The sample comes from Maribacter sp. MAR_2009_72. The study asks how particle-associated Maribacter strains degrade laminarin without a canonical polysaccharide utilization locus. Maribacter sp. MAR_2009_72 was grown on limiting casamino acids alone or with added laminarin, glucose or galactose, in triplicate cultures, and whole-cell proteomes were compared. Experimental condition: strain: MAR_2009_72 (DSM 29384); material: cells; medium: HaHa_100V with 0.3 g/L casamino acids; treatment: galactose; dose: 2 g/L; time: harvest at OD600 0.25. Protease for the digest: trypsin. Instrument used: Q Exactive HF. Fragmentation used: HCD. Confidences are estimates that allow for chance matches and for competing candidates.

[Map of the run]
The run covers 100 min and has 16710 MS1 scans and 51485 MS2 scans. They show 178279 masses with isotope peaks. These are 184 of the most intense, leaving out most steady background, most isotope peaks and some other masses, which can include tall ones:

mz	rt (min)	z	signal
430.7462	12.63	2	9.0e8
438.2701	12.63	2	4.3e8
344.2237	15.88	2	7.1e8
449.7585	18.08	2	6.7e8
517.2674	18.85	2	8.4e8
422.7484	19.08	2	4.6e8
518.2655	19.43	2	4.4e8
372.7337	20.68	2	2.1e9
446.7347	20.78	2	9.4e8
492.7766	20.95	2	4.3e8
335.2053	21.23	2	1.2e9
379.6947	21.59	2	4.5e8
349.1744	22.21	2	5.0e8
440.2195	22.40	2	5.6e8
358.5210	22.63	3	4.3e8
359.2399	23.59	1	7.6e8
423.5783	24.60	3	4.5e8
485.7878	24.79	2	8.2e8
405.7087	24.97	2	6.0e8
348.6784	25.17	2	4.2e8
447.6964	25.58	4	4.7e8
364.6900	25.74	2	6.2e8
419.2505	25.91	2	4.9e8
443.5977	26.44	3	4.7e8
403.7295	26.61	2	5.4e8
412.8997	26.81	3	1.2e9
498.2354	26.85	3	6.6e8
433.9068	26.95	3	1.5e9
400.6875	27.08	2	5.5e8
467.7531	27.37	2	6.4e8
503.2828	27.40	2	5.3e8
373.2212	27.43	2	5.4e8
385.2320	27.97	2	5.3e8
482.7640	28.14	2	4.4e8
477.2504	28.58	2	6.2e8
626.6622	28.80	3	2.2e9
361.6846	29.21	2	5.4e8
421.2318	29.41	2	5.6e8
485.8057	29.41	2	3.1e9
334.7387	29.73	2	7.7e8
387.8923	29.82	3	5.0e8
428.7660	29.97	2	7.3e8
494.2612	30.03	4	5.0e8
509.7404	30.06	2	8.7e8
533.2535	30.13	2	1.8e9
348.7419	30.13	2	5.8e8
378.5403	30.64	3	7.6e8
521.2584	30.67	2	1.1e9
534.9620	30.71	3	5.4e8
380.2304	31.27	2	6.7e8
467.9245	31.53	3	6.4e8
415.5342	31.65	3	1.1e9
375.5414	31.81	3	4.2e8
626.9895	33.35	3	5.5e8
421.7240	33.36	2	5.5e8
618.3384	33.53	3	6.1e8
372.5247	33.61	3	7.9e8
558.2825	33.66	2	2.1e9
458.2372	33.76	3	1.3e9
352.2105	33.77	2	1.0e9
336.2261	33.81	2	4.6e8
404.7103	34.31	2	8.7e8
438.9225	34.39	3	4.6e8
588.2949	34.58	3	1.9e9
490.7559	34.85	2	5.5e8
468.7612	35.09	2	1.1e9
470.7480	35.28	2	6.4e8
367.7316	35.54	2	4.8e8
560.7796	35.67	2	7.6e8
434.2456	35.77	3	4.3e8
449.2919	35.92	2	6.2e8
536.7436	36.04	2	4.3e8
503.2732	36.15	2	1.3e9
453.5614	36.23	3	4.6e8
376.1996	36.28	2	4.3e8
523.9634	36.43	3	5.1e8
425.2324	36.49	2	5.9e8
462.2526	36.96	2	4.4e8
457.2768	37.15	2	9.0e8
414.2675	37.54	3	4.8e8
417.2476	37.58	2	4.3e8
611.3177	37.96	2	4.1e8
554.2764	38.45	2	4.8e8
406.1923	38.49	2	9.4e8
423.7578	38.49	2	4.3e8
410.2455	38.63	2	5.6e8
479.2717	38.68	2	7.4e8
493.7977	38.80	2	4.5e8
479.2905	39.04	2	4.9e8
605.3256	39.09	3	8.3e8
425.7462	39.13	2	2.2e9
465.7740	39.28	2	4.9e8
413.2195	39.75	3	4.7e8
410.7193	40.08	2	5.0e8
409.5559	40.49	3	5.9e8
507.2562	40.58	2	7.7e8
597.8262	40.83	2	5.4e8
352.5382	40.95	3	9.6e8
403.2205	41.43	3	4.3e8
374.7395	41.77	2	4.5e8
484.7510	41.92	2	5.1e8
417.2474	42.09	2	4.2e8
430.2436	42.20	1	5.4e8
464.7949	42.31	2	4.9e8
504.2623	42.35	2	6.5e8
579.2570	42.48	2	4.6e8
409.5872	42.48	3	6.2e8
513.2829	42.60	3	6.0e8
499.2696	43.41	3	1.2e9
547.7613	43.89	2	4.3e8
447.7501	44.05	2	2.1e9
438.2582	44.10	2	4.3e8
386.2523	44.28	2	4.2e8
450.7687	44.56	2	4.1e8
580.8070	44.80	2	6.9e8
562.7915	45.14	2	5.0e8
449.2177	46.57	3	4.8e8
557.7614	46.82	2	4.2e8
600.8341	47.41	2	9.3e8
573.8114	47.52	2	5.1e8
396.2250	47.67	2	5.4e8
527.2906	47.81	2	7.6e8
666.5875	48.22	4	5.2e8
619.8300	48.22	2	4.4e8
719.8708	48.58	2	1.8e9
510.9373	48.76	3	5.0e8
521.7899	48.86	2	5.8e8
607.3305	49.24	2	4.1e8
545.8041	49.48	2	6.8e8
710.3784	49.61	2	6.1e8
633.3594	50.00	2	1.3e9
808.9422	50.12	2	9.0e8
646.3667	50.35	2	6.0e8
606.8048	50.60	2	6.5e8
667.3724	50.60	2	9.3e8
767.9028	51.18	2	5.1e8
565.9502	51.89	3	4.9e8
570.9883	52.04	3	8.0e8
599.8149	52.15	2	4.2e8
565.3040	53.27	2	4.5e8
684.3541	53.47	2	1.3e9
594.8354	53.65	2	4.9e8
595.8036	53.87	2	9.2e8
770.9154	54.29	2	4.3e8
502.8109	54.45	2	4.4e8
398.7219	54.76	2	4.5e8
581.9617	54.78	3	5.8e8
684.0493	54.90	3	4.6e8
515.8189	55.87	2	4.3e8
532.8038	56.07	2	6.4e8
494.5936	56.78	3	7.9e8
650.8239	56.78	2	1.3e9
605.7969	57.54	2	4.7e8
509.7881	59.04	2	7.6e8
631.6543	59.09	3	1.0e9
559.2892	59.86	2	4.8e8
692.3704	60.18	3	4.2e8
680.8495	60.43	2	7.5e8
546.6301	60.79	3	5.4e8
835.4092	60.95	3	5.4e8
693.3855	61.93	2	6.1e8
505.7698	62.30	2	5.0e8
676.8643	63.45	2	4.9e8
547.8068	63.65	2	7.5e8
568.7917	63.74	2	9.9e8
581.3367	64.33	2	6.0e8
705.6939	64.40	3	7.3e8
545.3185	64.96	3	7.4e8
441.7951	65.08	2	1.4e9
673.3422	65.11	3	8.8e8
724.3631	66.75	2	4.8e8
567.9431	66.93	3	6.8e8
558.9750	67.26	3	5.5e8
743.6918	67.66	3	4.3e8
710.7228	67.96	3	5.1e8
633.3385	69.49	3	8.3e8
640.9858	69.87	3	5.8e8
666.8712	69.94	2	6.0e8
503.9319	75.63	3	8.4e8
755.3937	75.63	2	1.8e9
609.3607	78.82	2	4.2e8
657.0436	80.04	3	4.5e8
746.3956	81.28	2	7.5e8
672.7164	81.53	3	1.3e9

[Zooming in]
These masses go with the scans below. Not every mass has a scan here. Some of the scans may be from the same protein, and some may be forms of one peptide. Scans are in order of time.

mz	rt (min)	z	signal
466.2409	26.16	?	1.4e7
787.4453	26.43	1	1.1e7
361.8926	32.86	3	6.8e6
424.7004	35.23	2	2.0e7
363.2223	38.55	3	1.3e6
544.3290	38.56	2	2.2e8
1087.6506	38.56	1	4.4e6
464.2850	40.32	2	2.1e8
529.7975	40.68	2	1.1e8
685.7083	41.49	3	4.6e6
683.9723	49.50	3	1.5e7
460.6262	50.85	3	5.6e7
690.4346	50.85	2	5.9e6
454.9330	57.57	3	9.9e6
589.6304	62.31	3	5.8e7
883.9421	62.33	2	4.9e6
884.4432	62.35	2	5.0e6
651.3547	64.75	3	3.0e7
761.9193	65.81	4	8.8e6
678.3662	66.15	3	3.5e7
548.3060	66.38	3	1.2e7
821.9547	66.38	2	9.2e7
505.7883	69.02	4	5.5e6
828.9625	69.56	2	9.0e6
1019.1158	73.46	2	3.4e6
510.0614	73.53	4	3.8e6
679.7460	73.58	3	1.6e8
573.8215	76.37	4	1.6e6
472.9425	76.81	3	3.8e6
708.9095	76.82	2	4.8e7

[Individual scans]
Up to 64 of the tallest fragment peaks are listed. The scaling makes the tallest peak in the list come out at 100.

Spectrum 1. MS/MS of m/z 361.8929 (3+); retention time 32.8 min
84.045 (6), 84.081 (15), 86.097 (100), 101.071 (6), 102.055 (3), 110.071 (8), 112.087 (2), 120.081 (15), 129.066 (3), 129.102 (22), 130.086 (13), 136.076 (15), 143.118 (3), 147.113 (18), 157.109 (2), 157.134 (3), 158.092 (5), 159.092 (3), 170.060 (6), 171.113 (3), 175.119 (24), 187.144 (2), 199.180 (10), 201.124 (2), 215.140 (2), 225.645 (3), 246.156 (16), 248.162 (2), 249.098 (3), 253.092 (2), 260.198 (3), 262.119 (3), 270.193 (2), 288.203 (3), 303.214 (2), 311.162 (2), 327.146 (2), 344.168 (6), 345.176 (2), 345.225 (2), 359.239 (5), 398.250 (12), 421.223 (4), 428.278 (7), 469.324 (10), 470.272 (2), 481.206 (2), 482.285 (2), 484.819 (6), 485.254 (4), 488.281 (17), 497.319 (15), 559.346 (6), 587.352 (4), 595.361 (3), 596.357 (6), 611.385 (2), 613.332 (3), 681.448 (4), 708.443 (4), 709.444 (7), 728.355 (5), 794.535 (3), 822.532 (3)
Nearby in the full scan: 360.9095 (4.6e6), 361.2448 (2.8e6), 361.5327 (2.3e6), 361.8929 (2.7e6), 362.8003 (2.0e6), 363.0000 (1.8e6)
Interpretation: RLQVVEAIR (low); RLQVVEALR (low)
From: DNA-directed RNA polymerase subunit beta' (rpoC, A0ABY0U333, Maribacter dokdonensis)
Assignments for the leading candidate:
84.05,E-H2O immonium
86.10,L/I immonium
101.07,Q immonium
102.06,E immonium
112.09,R-NH3 immonium
157.11,y1-H2O
158.09,y1-NH3
175.12,y1
270.19,b2
288.20,y2
359.24,y3
398.25,b3
469.32,a4
470.27,y4-H2O
488.28,y4
497.32,b4
587.35,y5

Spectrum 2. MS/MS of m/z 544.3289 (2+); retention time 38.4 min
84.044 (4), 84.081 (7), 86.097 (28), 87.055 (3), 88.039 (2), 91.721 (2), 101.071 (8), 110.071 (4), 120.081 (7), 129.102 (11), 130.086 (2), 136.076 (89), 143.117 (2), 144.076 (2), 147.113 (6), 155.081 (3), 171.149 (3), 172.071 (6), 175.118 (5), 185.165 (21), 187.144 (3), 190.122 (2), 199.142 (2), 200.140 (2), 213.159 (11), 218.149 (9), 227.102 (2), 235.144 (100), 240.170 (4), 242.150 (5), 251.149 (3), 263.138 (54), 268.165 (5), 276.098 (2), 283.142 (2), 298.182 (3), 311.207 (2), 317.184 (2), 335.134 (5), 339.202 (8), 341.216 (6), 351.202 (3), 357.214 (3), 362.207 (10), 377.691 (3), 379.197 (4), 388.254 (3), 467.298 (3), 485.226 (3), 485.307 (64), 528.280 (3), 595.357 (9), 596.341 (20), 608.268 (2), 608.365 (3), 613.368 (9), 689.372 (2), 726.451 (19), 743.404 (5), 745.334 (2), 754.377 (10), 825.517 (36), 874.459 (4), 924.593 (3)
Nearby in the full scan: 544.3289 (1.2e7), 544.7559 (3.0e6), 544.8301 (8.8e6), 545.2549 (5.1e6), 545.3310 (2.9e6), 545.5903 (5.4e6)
Interpretation: YVVIQPGIAK (high)
From: DNA-directed RNA polymerase subunit beta' (rpoC, A0ABY0U333, Maribacter dokdonensis)
Assignments:
84.04,Q-NH3 immonium
84.08,K-NH3 immonium
86.10,L/I immonium
101.07,Q immonium
129.10,y1-H2O
130.09,y1-NH3
136.08,Y immonium
147.11,y1
155.08,int(PG)
171.15,int(VV-CO)
185.17,int(VI-CO)
199.14,int(VV)
200.14,y2-H2O
213.16,int(VI)
218.15,y2
235.14,a2
242.15,int(IQ)
263.14,b2
268.17,int(PGI)
283.14,int(QPG)
339.20,int(IQP)
341.22,int(VIQ)
362.21,b3
388.25,y4
485.31,y5
596.34,y6-NH3
613.37,y6
726.45,y7
825.52,y8
924.59,y9

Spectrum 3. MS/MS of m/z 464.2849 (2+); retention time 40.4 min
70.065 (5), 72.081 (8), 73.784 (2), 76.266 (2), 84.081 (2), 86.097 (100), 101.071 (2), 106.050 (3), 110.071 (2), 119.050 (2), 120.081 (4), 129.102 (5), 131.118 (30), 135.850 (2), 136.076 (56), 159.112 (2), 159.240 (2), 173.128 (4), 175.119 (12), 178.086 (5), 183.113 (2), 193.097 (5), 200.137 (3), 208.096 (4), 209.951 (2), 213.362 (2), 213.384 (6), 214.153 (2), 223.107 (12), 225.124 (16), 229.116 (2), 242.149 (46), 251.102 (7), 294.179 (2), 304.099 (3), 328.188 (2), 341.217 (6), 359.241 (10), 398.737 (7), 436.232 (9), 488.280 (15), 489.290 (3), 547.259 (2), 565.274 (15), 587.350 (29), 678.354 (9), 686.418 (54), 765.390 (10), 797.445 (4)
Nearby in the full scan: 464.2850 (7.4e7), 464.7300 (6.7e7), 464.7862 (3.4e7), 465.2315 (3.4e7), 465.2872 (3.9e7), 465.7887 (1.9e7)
Interpretation: LQVVEAIR (low); LQVVEALR (low)
From: DNA-directed RNA polymerase subunit beta' (rpoC, A0ABY0U333, Maribacter dokdonensis), if the peptide is right
Assignments for the leading candidate:
72.08,V immonium
86.10,L/I immonium
101.07,Q immonium
175.12,y1
214.15,a2
225.12,b2-NH3
229.12,int(VE)
242.15,b2
294.18,y5(2+)
328.19,int(VVE)
341.22,b3
359.24,y3
398.74,y7-H2O(2+)
488.28,y4
587.35,y5
686.42,y6
797.45,y7-NH3
Probably co-isolated: YSIENFR (2+, m/z 464.73): b2 251.10, y3 436.23, y4 565.27, y5 678.35, y6 765.39

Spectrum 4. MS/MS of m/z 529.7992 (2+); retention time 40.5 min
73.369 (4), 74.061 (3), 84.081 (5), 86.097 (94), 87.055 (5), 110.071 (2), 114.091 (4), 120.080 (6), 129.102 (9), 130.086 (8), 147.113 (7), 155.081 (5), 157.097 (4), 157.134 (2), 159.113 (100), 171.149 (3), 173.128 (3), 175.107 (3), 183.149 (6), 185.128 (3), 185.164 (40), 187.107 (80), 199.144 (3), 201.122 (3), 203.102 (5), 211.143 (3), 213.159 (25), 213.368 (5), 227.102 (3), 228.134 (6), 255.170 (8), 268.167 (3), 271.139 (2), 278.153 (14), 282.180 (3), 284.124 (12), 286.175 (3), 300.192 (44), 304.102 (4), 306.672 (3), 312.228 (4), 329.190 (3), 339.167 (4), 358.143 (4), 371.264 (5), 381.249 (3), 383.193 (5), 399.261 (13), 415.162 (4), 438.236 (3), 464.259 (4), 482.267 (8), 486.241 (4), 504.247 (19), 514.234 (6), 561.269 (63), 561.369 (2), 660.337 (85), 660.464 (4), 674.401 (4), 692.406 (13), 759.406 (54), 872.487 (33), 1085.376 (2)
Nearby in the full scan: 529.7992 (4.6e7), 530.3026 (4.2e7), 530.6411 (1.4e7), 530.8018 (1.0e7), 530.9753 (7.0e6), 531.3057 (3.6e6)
Interpretation: SVIVVGPEMK (high)
From: a variant or close relative of DNA-directed RNA polymerase subunit beta' (rpoC, A0ABY0U333, Maribacter dokdonensis)
Assignments:
84.08,K-NH3 immonium
86.10,L/I immonium
129.10,y1-H2O
130.09,y1-NH3
147.11,y1
155.08,int(GP)
157.10,int(VG)
159.11,a2
171.15,int(VV-CO)
185.16,int(VI-CO)
187.11,b2
199.14,int(VV)
213.16,int(VI)
227.10,int(PE)
278.15,y2
282.18,b3-H2O
284.12,int(GPE)
300.19,b3
312.23,int(VIV)
358.14,int(PEM)
371.26,a4
381.25,b4-H2O
383.19,int(VGPE)
399.26,b4
415.16,int(GPEM)
486.24,y4-H2O
504.25,y4
561.27,y5
660.34,y6
759.41,y7
872.49,y8

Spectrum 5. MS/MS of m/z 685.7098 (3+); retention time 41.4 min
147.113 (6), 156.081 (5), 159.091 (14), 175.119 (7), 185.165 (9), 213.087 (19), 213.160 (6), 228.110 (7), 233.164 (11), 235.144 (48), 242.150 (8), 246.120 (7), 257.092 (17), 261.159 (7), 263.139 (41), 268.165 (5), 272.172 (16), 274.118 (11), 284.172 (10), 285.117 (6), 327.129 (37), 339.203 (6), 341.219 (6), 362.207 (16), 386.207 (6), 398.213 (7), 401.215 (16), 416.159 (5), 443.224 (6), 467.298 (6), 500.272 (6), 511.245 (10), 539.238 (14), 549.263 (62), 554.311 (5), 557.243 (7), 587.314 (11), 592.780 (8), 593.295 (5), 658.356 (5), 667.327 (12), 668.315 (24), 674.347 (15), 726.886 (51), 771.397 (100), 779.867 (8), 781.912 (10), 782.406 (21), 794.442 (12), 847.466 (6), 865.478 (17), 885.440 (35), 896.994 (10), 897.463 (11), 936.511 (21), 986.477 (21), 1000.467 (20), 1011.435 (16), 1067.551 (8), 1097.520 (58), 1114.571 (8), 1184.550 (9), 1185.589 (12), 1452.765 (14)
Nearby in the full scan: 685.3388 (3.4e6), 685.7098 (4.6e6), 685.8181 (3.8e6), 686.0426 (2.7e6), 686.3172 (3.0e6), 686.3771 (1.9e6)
Compared with scan 2, the neutral mass is about 967.46 Da heavier. The peaks in common include that scan's b2, b3 and y1. Moved by the same mass: scan 2's y5 to 1452.77 (y14 here).
Interpretation: YVVIQPGIAKGPEGEEIQK (fairly high)
From: a variant or close relative of DNA-directed RNA polymerase subunit beta' (rpoC, A0ABY0U333, Maribacter dokdonensis)
Assignments:
147.11,y1
235.14,a2
242.15,int(GIA)
263.14,b2
268.17,int(PGI)
339.20,int(IQP)
341.22,int(VIQ)
362.21,b3
467.30,int(PGIAK)
500.27,y4-NH3
726.89,y14(2+)
781.91,y15-H2O(2+)
782.41,y15-NH3(2+)
847.47,y16(2+)
896.99,y17(2+)
986.48,y9
1114.57,y10
1452.77,y14
Probably co-isolated: SGGTMAAAQSFTIK (2+, m/z 685.34): y7 794.44, y8 865.48, y9 936.51, y10 1067.55

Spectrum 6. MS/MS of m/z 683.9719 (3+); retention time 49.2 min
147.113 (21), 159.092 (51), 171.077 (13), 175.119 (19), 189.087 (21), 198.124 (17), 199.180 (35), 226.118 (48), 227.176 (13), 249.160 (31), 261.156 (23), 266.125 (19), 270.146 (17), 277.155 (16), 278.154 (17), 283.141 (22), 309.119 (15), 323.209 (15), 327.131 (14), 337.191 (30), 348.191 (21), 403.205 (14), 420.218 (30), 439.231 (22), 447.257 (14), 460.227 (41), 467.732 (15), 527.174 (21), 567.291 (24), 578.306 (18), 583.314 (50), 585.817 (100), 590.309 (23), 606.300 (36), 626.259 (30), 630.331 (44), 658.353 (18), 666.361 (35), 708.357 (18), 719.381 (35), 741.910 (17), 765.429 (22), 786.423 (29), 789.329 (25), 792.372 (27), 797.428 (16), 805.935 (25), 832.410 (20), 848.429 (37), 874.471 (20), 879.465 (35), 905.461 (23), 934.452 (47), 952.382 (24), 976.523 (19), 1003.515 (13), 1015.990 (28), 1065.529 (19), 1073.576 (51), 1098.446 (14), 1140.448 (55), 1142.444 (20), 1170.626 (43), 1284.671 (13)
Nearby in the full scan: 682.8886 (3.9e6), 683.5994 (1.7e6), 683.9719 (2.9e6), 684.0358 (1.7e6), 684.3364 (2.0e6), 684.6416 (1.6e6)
Interpretation: ESQENRENEPEWMIMK (medium)
From: DNA-directed RNA polymerase subunit beta' (rpoC, A0ABY0U333, Maribacter dokdonensis), if the peptide is right
Assignments:
147.11,y1
159.09,W immonium
189.09,a2
278.15,y2
327.13,b3-H2O
467.73,y7(2+)
708.36,y5
934.45,y7
1098.45,b9-H2O

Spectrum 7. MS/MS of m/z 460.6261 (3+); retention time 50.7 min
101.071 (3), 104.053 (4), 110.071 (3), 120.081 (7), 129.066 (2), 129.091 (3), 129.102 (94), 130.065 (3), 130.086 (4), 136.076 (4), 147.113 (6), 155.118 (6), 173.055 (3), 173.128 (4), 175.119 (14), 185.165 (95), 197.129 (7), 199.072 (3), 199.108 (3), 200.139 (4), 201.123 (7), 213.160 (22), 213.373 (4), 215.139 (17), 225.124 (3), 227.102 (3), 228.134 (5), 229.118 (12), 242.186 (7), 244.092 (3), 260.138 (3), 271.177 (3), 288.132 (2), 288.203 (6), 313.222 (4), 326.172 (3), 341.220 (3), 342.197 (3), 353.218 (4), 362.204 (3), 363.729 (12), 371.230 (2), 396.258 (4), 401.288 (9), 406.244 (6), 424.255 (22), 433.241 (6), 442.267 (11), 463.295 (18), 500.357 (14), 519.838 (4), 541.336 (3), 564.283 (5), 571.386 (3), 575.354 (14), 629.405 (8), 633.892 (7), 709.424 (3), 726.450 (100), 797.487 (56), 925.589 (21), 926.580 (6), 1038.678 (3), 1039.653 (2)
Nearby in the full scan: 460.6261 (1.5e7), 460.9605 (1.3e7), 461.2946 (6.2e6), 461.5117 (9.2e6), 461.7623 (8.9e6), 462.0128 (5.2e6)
Interpretation: LVEIKAPEVILR (high)
From: DNA-directed RNA polymerase subunit beta' (rpoC, A0ABY0U333, Maribacter dokdonensis)
Assignments:
175.12,y1
185.17,a2
199.11,int(PE-CO)
200.14,int(KA)
201.12,int(VE-CO)
213.16,b2
227.10,int(PE)
229.12,int(VE)
242.19,int(IK)
271.18,y2-NH3
288.20,y2
313.22,int(IKA)
326.17,int(PEV)
353.22,int(EIK-H2O)
363.73,y6(2+)
371.23,int(EIK)
401.29,y3
442.27,int(EIKA)
463.30,y8(2+)
500.36,y4
519.84,y9(2+)
575.35,y10-H2O(2+)
629.41,y5
633.89,y11(2+)
709.42,y6-NH3
726.45,y6
797.49,y7
925.59,y8
1038.68,y9

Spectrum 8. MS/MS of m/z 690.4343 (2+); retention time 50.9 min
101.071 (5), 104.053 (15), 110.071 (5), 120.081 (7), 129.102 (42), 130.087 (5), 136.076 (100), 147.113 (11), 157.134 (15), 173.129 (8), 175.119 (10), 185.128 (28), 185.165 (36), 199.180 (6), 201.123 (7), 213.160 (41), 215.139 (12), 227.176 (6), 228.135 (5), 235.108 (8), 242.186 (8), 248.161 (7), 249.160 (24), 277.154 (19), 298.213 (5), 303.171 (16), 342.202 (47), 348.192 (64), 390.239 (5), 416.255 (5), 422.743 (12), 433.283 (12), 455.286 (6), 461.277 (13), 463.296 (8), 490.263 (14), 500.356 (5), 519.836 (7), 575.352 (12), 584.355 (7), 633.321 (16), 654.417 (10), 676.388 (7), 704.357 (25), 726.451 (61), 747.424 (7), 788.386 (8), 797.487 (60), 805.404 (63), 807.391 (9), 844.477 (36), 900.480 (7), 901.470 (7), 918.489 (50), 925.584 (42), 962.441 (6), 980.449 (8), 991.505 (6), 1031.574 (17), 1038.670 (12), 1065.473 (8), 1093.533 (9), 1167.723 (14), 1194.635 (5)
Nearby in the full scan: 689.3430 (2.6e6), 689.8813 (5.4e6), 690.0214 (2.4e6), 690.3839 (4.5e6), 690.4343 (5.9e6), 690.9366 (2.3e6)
The same neutral mass as scan 7, at another charge and at about the same time. The peaks in common include that scan's y1, y4, y6, y7, y8, y8(2+), y9 and y9(2+).
Interpretation: LVEIKAPEVILR (high)
From: DNA-directed RNA polymerase subunit beta' (rpoC, A0ABY0U333, Maribacter dokdonensis)
Assignments:
175.12,y1
185.17,a2
213.16,b2
342.20,b3
390.24,y7-H2O(2+)
455.29,b4
463.30,y8(2+)
500.36,y4
519.84,y9(2+)
575.35,y10-H2O(2+)
584.36,y10(2+)
654.42,b6
726.45,y6
797.49,y7
925.58,y8
1038.67,y9

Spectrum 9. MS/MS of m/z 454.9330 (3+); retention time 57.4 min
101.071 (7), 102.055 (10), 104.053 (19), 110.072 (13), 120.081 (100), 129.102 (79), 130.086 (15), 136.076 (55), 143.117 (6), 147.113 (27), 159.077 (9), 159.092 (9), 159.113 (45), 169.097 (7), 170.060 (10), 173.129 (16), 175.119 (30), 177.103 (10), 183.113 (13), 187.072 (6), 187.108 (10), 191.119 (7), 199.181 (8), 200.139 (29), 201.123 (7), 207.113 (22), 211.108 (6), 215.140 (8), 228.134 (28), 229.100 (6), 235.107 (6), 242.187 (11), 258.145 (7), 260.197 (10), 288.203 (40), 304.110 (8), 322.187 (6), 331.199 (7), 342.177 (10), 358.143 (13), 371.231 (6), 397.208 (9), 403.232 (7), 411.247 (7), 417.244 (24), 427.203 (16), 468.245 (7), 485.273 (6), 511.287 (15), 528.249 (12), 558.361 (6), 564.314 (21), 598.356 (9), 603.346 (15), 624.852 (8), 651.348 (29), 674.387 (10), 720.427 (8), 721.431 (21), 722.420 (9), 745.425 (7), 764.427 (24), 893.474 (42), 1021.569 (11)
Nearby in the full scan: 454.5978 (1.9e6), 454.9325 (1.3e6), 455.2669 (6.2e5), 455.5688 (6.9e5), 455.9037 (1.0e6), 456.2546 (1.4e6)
Interpretation: INLKELSFELR picked at isotope +1 (high)
From: DNA-directed RNA polymerase subunit beta' (rpoC, A0ABY0U333, Maribacter dokdonensis)
Assignments:
102.06,E immonium
120.08,F immonium
175.12,y1
200.14,a2
211.11,b2-NH3
228.13,b2
288.20,y2
371.23,int(LKE)
417.24,y3
485.27,int(NLKE)
511.29,y8(2+)
564.31,y4
598.36,b5
624.85,y10(2+)
651.35,y5
764.43,y6
893.47,y7
1021.57,y8

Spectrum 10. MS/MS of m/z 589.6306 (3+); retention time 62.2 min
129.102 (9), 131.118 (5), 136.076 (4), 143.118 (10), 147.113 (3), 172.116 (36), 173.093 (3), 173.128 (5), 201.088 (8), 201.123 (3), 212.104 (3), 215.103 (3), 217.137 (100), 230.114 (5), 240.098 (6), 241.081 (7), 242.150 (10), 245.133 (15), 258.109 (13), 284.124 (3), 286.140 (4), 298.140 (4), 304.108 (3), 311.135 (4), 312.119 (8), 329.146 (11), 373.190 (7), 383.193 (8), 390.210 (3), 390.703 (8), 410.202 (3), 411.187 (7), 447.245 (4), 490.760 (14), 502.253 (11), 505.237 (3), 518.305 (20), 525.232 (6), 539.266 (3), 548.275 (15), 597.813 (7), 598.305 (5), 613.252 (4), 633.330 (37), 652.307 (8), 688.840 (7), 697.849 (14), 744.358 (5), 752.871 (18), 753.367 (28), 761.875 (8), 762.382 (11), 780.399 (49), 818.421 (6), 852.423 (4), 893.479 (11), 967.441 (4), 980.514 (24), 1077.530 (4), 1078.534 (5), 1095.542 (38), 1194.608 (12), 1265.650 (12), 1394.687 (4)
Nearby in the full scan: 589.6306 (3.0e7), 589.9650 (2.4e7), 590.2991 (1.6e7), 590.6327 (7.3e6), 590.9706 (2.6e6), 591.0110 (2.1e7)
Interpretation: MLQEAVDSLFDNTRK (high)
From: DNA-directed RNA polymerase subunit beta' (rpoC, A0ABY0U333, Maribacter dokdonensis)
Assignments:
129.10,y1-H2O
147.11,y1
173.09,int(EA-CO)
173.13,int(SL-CO)
201.09,int(EA)
201.12,int(SL)
215.10,int(VD)
217.14,a2
230.11,int(QE-CO)
240.10,int(QE-H2O)
242.15,int(LQ)
245.13,b2
258.11,int(QE)
286.14,int(AVD)
311.14,int(QEA-H2O)
329.15,int(QEA)
373.19,b3
390.70,y6(2+)
447.25,y7(2+)
490.76,y8(2+)
518.31,y4
539.27,y9-H2O(2+)
548.28,y9(2+)
597.81,y10(2+)
633.33,y5
688.84,y12-H2O(2+)
697.85,y12(2+)
752.87,y13-H2O(2+)
753.37,y13-NH3(2+)
761.88,y13(2+)
762.38,y6-H2O
780.40,y6
818.42,y14(2+)
893.48,y7
980.51,y8
1077.53,y9-H2O
1095.54,y9
1194.61,y10
1265.65,y11
1394.69,y12

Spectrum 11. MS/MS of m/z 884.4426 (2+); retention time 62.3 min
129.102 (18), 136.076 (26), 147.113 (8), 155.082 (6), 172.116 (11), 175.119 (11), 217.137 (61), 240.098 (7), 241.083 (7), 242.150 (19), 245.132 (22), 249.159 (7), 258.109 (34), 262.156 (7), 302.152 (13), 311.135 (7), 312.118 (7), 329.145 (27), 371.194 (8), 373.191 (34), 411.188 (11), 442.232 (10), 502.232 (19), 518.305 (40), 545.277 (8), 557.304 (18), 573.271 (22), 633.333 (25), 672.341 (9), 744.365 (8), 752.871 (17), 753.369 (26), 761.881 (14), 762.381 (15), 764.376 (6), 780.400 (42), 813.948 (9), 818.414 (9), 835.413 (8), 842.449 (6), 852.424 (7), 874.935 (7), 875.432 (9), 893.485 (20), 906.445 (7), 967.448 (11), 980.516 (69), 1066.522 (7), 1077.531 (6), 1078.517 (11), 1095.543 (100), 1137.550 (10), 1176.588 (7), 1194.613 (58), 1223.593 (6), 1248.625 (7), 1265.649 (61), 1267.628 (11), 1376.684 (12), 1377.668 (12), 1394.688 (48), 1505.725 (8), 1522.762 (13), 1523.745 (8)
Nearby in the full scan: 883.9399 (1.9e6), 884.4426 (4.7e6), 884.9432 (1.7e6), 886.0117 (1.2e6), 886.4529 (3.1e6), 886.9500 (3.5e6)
Interpretation: MLQEAVDSLFDNTRK picked at isotope +1 (high)
From: DNA-directed RNA polymerase subunit beta' (rpoC, A0ABY0U333, Maribacter dokdonensis)
Assignments:
129.10,y1-H2O
147.11,y1
217.14,a2
240.10,int(QE-H2O)
242.15,int(LQ)
245.13,b2
258.11,int(QE)
311.14,int(QEA-H2O)
329.15,int(QEA)
371.19,int(LQE)
373.19,b3
442.23,int(LQEA)
502.23,b4
518.31,y4
545.28,a5
573.27,b5
633.33,y5
672.34,b6
752.87,y13-H2O(2+)
753.37,y13-NH3(2+)
761.88,y13(2+)
762.38,y13(2+) M+1
780.40,y6
818.41,y14(2+)
874.94,parent-H2O(2+)
875.43,parent-NH3(2+)
893.49,y7
980.52,y8
1077.53,y9-H2O
1078.52,y9-NH3
1095.54,y9
1194.61,y10
1248.63,y11-NH3
1265.65,y11
1376.68,y12-H2O
1377.67,y12-NH3
1394.69,y12
1505.73,y13-NH3
1522.76,y13

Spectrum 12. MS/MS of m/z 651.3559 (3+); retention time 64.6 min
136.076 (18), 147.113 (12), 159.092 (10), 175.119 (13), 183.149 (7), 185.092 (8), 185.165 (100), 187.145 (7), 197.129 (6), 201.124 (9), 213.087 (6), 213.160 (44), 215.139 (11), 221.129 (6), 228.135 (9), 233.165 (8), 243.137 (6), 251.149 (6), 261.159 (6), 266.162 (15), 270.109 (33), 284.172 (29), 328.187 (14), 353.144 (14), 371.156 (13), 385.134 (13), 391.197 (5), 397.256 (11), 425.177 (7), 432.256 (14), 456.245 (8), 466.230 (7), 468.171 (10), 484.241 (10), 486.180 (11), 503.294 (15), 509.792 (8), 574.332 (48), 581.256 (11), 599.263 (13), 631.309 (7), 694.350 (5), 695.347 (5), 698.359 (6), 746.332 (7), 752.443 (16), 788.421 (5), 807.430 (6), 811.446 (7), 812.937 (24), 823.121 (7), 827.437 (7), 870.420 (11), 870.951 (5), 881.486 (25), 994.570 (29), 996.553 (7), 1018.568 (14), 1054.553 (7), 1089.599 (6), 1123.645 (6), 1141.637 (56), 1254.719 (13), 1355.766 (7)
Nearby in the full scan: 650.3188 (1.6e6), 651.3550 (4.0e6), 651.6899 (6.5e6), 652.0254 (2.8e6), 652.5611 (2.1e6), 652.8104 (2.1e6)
Interpretation: IVDPGDTIFLENQLIHK (high)
From: a variant or close relative of DNA-directed RNA polymerase subunit beta' (rpoC, A0ABY0U333, Maribacter dokdonensis)
Assignments:
147.11,y1
185.09,int(DP-CO)
185.17,a2
187.15,int(TI-CO)
197.13,int(TI-H2O)
213.09,int(DP)
213.16,b2
215.14,int(TI)
233.17,int(IF-CO)
251.15,int(IH)
261.16,int(IF)
266.16,y2-H2O
270.11,int(DPG)
284.17,y2
328.19,b3
371.16,int(PGDT)
385.13,int(DPGD)
397.26,y3
484.24,int(PGDTI)
631.31,int(PGDTIF)
752.44,y6
812.94,y14(2+)
881.49,y7
994.57,y8
1141.64,y9
1254.72,y10
1355.77,y11

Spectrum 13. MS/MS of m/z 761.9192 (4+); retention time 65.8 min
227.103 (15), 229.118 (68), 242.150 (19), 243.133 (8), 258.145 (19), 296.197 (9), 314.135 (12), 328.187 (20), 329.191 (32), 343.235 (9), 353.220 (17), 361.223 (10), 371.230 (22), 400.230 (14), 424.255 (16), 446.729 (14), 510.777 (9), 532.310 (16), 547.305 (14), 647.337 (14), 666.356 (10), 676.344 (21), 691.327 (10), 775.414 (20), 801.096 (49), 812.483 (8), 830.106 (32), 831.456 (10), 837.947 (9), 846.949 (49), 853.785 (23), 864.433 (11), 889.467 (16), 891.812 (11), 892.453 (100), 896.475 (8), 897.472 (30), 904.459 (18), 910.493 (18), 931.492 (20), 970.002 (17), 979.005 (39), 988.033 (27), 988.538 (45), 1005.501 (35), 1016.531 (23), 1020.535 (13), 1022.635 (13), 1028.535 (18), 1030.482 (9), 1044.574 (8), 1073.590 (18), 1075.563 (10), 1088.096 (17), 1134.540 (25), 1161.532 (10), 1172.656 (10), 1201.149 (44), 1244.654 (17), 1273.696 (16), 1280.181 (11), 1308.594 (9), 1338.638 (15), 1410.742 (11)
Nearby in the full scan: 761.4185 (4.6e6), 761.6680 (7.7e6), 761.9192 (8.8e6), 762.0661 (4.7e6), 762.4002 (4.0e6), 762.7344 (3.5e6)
Interpretation: ISIGLASPESILAESRGEVLKPETINYR picked at isotope +2 (fairly high)
From: DNA-directed RNA polymerase subunit beta' (rpoC, A0ABY0U333, Maribacter dokdonensis)
Assignments:
242.15,int(GLA)
258.15,int(SIG)
296.20,b3-H2O
314.14,int(SPE)
343.24,a4
353.22,b4-H2O
371.23,b4
446.73,y7(2+)
510.78,y8(2+)
666.36,y5
801.10,y21(3+)
830.11,y22(3+)
831.46,y14(2+)
853.79,y23(3+)
892.45,y7
897.47,b18-NH3(2+)
910.49,y25(3+)
931.49,y16(2+)
988.03,y17(2+)
988.54,y17(2+) M+1
1044.57,y18(2+)
1088.10,y19(2+)
1201.15,y21(2+)
1244.65,y22(2+)
1280.18,y23(2+)

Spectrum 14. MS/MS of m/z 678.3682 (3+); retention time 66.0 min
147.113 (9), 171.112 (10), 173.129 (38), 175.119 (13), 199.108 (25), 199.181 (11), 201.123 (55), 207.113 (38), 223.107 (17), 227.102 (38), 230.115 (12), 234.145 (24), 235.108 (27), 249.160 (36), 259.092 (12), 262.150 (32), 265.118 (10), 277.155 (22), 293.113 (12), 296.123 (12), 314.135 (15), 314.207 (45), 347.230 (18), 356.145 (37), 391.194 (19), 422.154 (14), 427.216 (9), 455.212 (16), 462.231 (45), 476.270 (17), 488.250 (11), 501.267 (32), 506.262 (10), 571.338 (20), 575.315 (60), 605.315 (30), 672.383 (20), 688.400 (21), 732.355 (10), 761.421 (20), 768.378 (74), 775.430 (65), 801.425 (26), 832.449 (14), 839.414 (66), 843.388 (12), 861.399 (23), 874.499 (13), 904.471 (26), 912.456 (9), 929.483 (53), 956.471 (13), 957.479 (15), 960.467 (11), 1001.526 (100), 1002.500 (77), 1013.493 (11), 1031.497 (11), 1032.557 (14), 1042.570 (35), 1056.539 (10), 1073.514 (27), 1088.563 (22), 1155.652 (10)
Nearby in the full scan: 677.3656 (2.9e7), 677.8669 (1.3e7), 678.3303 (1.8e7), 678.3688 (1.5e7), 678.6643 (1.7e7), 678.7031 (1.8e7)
Interpretation: FDKISIGLASPESILAESR (high)
From: DNA-directed RNA polymerase subunit beta' (rpoC, A0ABY0U333, Maribacter dokdonensis)
Assignments:
175.12,y1
223.11,y4-NH3(2+)
235.11,a2
262.15,y2
296.12,int(SPE-H2O)
314.14,int(SPE)
314.21,int(ISI)
391.19,b3
427.22,int(PESI)
462.23,y4
501.27,y9(2+)
575.32,y5
688.40,y6
761.42,b7
775.43,y7
874.50,b8
904.47,y8
1001.53,y9
1032.56,b10
1088.56,y10
Probably co-isolated: LYTQPEEVAYAYEELSK (3+, m/z 678.33): y1 147.11, y2 234.15, b2 277.16, y3 347.23, y4 476.27, b4 506.26, y5 605.32, b6 732.36, y6 768.38, y7 839.41, b7 861.40, b8 960.47, b9 1031.50, y9 1073.51

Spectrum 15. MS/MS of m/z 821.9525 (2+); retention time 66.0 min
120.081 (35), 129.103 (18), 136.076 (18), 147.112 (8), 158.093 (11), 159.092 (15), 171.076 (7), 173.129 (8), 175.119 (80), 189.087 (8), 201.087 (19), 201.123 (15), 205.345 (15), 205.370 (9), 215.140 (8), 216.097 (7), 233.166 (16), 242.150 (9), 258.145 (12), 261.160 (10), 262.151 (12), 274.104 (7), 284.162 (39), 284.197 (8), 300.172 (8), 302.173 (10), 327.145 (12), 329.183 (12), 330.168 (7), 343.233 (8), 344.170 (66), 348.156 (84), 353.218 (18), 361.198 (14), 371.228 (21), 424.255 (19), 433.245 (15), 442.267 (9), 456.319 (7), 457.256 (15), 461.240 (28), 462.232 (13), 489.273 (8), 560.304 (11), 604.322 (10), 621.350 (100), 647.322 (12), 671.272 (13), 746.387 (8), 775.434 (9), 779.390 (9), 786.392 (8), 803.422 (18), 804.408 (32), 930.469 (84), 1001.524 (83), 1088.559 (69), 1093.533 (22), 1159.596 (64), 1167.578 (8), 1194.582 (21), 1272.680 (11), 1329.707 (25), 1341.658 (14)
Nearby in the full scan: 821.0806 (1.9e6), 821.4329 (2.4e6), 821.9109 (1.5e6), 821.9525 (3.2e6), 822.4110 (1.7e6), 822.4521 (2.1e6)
Against scan 14, the neutral mass is about 390.19 Da lighter. The peaks in common include that scan's y1, y2, y4, y7, y9 and y10. Moved by the same mass: scan 14's b7 to 371.23 (b4 here).
Interpretation: ISIGLASPESILAESR (high)
From: DNA-directed RNA polymerase subunit beta' (rpoC, A0ABY0U333, Maribacter dokdonensis)
Assignments:
158.09,y1-NH3
173.13,a2
175.12,y1
201.12,b2
242.15,int(GLA)
258.15,int(SIG)
262.15,y2
284.20,int(IGL)
329.18,int(GLAS)
330.17,int(ESI)
343.23,a4
353.22,b4-H2O
371.23,b4
462.23,y4
775.43,y7
1001.52,y9
1088.56,y10
1159.60,y11
1272.68,y12
1329.71,y13

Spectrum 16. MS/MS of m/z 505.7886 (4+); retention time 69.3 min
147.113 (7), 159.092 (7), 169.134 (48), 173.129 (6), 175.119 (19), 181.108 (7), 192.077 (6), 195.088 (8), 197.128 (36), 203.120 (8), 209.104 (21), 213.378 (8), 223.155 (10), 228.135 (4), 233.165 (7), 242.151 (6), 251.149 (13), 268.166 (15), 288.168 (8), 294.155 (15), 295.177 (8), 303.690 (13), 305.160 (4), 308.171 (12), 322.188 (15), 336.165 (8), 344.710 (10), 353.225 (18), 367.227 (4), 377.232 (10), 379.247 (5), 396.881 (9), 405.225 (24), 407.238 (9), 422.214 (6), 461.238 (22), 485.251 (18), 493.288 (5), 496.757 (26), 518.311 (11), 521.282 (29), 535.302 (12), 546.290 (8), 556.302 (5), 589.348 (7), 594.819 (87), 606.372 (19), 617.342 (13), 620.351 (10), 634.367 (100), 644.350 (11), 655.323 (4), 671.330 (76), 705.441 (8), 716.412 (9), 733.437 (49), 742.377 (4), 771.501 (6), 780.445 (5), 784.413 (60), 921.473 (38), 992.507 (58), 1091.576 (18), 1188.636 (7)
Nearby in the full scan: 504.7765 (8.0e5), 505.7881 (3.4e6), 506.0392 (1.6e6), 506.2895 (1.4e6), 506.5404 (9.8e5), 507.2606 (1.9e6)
Interpretation: VGHINLVVPVAHIWYFR (high)
From: DNA-directed RNA polymerase subunit beta' (rpoC, A0ABY0U333, Maribacter dokdonensis)
Assignments:
159.09,W immonium
169.13,int(VP-CO)
175.12,y1
181.11,int(AH-CO)
195.09,int(GH)
197.13,int(VP)
209.10,int(AH)
223.16,int(HI-CO)
228.14,int(IN)
251.15,int(HI)
268.17,int(PVA)
294.16,b3
305.16,y2-NH3
308.17,int(GHI)
322.19,y2
336.17,y4(2+)
379.25,a4
396.88,y9(3+)
405.23,int(PVAH)
407.24,b4
422.21,int(GHIN)
461.24,y6(2+)
485.25,y3
493.29,a5
496.76,y7(2+)
518.31,int(PVAHI)
521.28,b5
546.29,y8(2+)
594.82,y9(2+)
606.37,a6
617.34,b6-NH3
634.37,b6
644.35,y10(2+)
671.33,y4
705.44,a7
716.41,b7-NH3
733.44,b7
784.41,y5
921.47,y6
992.51,y7
1091.58,y8
1188.64,y9

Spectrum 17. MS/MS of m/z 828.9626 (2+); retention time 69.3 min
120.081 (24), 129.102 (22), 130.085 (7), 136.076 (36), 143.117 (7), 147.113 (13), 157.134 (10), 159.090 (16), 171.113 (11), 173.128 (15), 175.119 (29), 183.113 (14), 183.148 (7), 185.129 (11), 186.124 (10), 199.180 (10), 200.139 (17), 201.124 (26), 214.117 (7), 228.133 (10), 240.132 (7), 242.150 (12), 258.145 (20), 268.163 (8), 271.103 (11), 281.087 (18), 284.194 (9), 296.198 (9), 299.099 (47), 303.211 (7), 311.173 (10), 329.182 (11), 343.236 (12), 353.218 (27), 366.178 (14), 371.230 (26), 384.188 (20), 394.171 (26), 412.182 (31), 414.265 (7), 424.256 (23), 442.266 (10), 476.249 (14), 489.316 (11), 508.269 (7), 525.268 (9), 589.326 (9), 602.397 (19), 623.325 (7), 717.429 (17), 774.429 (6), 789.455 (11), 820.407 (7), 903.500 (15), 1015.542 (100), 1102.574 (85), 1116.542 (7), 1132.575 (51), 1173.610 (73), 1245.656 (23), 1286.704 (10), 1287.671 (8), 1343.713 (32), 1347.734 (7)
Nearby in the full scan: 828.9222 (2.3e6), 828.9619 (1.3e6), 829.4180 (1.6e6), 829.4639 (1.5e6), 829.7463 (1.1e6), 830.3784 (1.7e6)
Against scan 15, this peptide measures about 14.02 Da heavier. Shared peaks include that scan's b2, b4 and y1. Shifted by that mass: scan 15's y4 to 476.25, y7 to 789.46, y9 to 1015.54, y10 to 1102.57, y11 to 1173.61.
Interpretation: ISIGLASPESILAE(me)SR (fairly high)
From: DNA-directed RNA polymerase subunit beta' (rpoC, A0ABY0U333, Maribacter dokdonensis)
Assignments:
143.12,int(IG-CO)
157.13,int(LA-CO)
171.11,int(IG)
173.13,a2
175.12,y1
183.11,b2-H2O
185.13,int(LA)
201.12,b2
242.15,int(GLA)
258.15,int(SIG)
296.20,b3-H2O
329.18,int(GLAS)
343.24,a4
353.22,b4-H2O
371.23,b4
476.25,y4
508.27,y9(2+)
589.33,y5
789.46,y7
1015.54,y9
1102.57,y10
1173.61,y11
1286.70,y12
1343.71,y13

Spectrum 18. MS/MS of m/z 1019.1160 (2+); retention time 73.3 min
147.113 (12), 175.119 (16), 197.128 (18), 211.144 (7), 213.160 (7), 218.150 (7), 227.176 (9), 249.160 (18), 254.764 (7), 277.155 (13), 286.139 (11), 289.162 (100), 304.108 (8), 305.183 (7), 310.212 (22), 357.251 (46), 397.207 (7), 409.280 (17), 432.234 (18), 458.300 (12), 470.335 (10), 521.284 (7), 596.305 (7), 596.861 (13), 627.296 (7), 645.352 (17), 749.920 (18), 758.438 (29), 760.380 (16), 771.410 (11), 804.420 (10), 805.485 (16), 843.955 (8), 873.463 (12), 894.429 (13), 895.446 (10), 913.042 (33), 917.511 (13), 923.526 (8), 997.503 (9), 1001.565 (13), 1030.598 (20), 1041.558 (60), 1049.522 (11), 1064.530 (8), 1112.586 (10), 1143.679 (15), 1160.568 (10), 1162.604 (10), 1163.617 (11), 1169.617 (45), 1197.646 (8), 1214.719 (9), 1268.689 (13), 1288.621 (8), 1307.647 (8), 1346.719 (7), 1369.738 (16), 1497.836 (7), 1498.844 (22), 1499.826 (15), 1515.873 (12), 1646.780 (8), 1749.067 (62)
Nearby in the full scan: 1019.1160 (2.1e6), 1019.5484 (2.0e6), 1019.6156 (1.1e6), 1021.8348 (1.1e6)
Interpretation: VIPVIPPELRPLVPLDGGR (fairly high)
From: DNA-directed RNA polymerase subunit beta' (rpoC, A0ABY0U333, Maribacter dokdonensis)
Assignments:
175.12,y1
213.16,b2
286.14,int(LDG)
289.16,y3
310.21,b3
409.28,b4
596.86,y11(2+)
749.92,y14-NH3(2+)
758.44,y14(2+)
913.04,y17(2+)
923.53,y9
1497.84,y14-H2O
1498.84,y14-NH3
1515.87,y14
1749.07,b16

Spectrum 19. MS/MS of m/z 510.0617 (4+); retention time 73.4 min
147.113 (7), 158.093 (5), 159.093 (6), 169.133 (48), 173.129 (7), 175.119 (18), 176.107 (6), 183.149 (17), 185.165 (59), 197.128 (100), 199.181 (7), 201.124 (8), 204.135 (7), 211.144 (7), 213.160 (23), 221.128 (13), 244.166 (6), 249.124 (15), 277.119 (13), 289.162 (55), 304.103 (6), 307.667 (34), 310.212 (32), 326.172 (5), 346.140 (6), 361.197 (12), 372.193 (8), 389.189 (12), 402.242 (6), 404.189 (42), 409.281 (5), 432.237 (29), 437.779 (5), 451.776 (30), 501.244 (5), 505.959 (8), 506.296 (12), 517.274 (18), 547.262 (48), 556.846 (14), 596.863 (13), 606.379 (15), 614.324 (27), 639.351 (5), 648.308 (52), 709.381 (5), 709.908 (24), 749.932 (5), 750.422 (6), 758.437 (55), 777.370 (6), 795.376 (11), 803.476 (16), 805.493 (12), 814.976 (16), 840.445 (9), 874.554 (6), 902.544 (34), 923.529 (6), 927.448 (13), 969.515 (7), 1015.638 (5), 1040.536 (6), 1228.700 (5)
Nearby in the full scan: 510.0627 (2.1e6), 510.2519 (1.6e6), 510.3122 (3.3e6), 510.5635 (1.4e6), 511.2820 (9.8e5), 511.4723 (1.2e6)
Same neutral mass as scan 18, at another charge and at about the same time. Shared peaks include that scan's b2, b3, b4, y1, y3, y9, y11(2+) and y14(2+).
Interpretation: VIPVIPPELRPLVPLDGGR (high)
From: DNA-directed RNA polymerase subunit beta' (rpoC, A0ABY0U333, Maribacter dokdonensis)
Assignments:
158.09,y1-NH3
169.13,int(PV-CO)
175.12,y1
183.15,int(IP-CO)
185.17,a2
197.13,int(PV)
211.14,int(IP)
213.16,b2
289.16,y3
307.67,y6(2+)
310.21,b3
326.17,int(PLD)
404.19,y4
409.28,b4
505.96,y14(3+)
506.30,y14(3+) M+1
517.27,y5
596.86,y11(2+)
606.38,b11(2+)
614.32,y6
709.91,y13(2+)
758.44,y14(2+)
814.98,y15(2+)
923.53,y9

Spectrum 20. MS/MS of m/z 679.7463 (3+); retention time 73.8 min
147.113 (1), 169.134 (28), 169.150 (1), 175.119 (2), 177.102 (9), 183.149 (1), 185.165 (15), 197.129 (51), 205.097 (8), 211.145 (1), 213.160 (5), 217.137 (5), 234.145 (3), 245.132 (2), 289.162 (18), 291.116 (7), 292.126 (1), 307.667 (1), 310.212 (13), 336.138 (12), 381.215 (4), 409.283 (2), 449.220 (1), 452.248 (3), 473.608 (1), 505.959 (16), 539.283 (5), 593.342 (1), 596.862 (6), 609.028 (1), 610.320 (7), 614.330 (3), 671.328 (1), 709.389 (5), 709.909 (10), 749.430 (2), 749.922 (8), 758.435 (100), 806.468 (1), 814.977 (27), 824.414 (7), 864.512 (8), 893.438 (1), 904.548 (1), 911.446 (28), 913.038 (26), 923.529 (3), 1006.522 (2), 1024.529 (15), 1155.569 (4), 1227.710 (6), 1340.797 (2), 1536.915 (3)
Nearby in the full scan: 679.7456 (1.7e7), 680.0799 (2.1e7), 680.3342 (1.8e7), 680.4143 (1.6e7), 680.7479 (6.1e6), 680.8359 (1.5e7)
Same neutral mass as scan 18, in a different charge state and at about the same time. The peaks in common include scan 18's b3, b4, y1, y3, y9, y11(2+), y14(2+) and y17(2+).
Interpretation: VIPVIPPELRPLVPLDGGR (high)
From: DNA-directed RNA polymerase subunit beta' (rpoC, A0ABY0U333, Maribacter dokdonensis)
Assignments:
169.13,int(PV-CO)
175.12,y1
183.15,int(IP-CO)
185.17,a2
197.13,int(PV)
211.15,int(IP)
213.16,b2
289.16,y3
307.67,y6(2+)
310.21,b3
409.28,b4
593.34,int(PPELR)
596.86,y11(2+)
609.03,y17(3+)
614.33,y6
709.91,y13(2+)
749.43,y14-H2O(2+)
749.92,y14-NH3(2+)
758.44,y14(2+)
806.47,y15-NH3(2+)
814.98,y15(2+)
864.51,y16(2+)
913.04,y17(2+)
923.53,y9

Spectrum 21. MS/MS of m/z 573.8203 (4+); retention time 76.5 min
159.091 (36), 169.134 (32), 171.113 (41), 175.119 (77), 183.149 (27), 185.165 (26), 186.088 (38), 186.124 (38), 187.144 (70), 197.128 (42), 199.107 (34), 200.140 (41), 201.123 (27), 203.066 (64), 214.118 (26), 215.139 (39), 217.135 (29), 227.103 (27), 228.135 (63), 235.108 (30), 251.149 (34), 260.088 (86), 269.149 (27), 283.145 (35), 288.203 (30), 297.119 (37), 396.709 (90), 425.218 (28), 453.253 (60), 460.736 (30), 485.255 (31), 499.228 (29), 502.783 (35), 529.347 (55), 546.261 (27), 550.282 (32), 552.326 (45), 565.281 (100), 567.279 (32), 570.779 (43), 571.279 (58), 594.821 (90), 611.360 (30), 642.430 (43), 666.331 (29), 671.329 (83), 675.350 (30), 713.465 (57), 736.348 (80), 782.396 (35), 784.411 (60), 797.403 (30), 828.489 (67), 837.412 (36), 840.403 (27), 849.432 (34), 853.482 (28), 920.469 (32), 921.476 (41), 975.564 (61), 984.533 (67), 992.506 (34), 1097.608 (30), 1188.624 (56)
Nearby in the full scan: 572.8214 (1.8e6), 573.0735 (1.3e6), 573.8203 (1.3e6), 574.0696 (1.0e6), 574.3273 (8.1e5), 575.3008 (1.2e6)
Interpretation: DRVGHINLVVPVAHIWYFR picked at isotope +1 (high)
From: DNA-directed RNA polymerase subunit beta' (rpoC, A0ABY0U333, Maribacter dokdonensis)
Assignments:
159.09,W immonium
175.12,y1
283.15,b5(2+)
396.71,b7(2+)
453.25,b8(2+)
485.26,y3
502.78,b9(2+)
552.33,b10(2+)
565.28,b5
594.82,y9(2+)
671.33,y4
784.41,y5
921.48,y6
992.51,y7
1188.62,y9

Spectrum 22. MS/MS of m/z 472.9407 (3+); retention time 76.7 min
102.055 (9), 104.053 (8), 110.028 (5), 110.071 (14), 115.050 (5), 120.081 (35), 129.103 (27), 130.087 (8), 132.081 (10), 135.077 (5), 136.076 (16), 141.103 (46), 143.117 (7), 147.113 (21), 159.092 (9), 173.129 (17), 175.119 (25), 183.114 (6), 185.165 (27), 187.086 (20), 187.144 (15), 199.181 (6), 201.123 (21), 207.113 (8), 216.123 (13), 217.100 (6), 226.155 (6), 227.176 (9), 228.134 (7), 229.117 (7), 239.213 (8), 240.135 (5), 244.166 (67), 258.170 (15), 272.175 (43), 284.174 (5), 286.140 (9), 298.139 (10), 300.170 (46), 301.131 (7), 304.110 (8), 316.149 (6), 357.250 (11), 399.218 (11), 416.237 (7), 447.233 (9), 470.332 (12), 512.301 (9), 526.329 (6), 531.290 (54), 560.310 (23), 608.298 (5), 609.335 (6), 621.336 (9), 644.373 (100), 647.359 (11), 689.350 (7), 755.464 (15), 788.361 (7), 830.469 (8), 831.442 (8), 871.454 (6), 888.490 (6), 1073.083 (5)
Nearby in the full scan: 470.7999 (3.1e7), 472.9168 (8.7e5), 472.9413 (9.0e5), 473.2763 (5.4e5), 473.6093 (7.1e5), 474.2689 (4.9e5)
Interpretation: GGLSFSLGDIIIPK (high)
From: a variant or close relative of DNA-directed RNA polymerase subunit beta' (rpoC, A0ABY0U333, Maribacter dokdonensis)
Assignments:
115.05,b2
120.08,F immonium
129.10,y1-H2O
130.09,y1-NH3
147.11,y1
226.16,y2-H2O
228.13,b3
244.17,y2
357.25,y3
470.33,y4
755.46,y7

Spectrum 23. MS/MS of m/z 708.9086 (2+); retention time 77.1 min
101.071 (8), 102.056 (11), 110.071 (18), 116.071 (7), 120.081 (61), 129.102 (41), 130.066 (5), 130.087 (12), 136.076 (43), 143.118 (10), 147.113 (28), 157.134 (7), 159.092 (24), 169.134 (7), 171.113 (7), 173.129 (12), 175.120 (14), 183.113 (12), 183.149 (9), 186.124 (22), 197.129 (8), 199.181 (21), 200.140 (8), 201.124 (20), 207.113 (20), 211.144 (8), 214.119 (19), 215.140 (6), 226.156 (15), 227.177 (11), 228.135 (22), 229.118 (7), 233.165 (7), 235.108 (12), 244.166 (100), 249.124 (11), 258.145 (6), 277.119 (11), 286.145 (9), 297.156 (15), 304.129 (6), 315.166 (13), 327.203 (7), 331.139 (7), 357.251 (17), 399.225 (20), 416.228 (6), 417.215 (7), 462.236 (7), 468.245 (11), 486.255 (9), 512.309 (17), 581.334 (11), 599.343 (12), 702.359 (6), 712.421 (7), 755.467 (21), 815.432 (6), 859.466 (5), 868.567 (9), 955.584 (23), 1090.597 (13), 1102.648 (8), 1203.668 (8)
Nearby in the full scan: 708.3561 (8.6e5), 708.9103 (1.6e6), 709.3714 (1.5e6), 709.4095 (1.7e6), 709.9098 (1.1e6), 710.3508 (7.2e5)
Same neutral mass as scan 22, in a different charge state and at about the same time. Shared peaks include that scan's b3, y1, y2, y3 and y7.
Interpretation: GGLSFSLGDIIIPK (high)
From: a variant or close relative of DNA-directed RNA polymerase subunit beta' (rpoC, A0ABY0U333, Maribacter dokdonensis)
Assignments:
120.08,F immonium
129.10,y1-H2O
130.09,y1-NH3
147.11,y1
200.14,a3
226.16,y2-H2O
228.14,b3
244.17,y2
258.15,int(GLS)
297.16,b4-H2O
315.17,b4
357.25,y3
399.23,int(LGDI)
462.24,b5
755.47,y7
955.58,y9
1102.65,y10

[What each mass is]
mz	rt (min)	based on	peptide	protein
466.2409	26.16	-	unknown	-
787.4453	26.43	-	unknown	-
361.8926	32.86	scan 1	RLQVVEAIR (I or L uncertain)	rpoC
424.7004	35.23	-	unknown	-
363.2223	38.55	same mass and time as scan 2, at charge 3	YVVIQPGIAK	rpoC
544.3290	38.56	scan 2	YVVIQPGIAK	rpoC
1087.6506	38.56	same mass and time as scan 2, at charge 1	YVVIQPGIAK	rpoC
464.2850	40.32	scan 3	LQVVEAIR (only a guess)	rpoC, if the peptide is right
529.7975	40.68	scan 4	SVIVVGPEMK	a variant or close relative of rpoC
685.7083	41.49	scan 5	YVVIQPGIAKGPEGEEIQK	a variant or close relative of rpoC
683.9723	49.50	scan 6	ESQENRENEPEWMIMK (uncertain)	rpoC, if the peptide is right
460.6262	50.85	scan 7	LVEIKAPEVILR	rpoC
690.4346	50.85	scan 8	LVEIKAPEVILR	rpoC
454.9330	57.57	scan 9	INLKELSFELR picked at isotope +1	rpoC
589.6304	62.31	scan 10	MLQEAVDSLFDNTRK	rpoC
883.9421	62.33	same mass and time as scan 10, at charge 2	MLQEAVDSLFDNTRK	rpoC
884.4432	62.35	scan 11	MLQEAVDSLFDNTRK picked at isotope +1	rpoC
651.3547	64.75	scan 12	IVDPGDTIFLENQLIHK	a variant or close relative of rpoC
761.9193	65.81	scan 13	ISIGLASPESILAESRGEVLKPETINYR picked at isotope +2	rpoC
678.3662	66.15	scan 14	FDKISIGLASPESILAESR	rpoC
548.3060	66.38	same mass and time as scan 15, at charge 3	ISIGLASPESILAESR	rpoC
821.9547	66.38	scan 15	ISIGLASPESILAESR	rpoC
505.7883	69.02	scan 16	VGHINLVVPVAHIWYFR	rpoC
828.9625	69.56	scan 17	ISIGLASPESILAE(me)SR	rpoC
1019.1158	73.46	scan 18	VIPVIPPELRPLVPLDGGR	rpoC
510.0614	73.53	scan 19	VIPVIPPELRPLVPLDGGR	rpoC
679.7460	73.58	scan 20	VIPVIPPELRPLVPLDGGR	rpoC
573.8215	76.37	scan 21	DRVGHINLVVPVAHIWYFR picked at isotope +1	rpoC
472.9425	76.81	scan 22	GGLSFSLGDIIIPK	a variant or close relative of rpoC
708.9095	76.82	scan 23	GGLSFSLGDIIIPK	a variant or close relative of rpoC

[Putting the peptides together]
- Scans 1, 2, 4, 5, 7, 8, 9, 10, 11, 12, 13, 14, 15, 16, 17, 18, 19, 20, 21, 22 and 23: 15 peptides of DNA-directed RNA polymerase subunit beta' (rpoC, A0ABY0U333, Maribacter dokdonensis) or of its close relatives. Scans 3 and 6 may belong here too.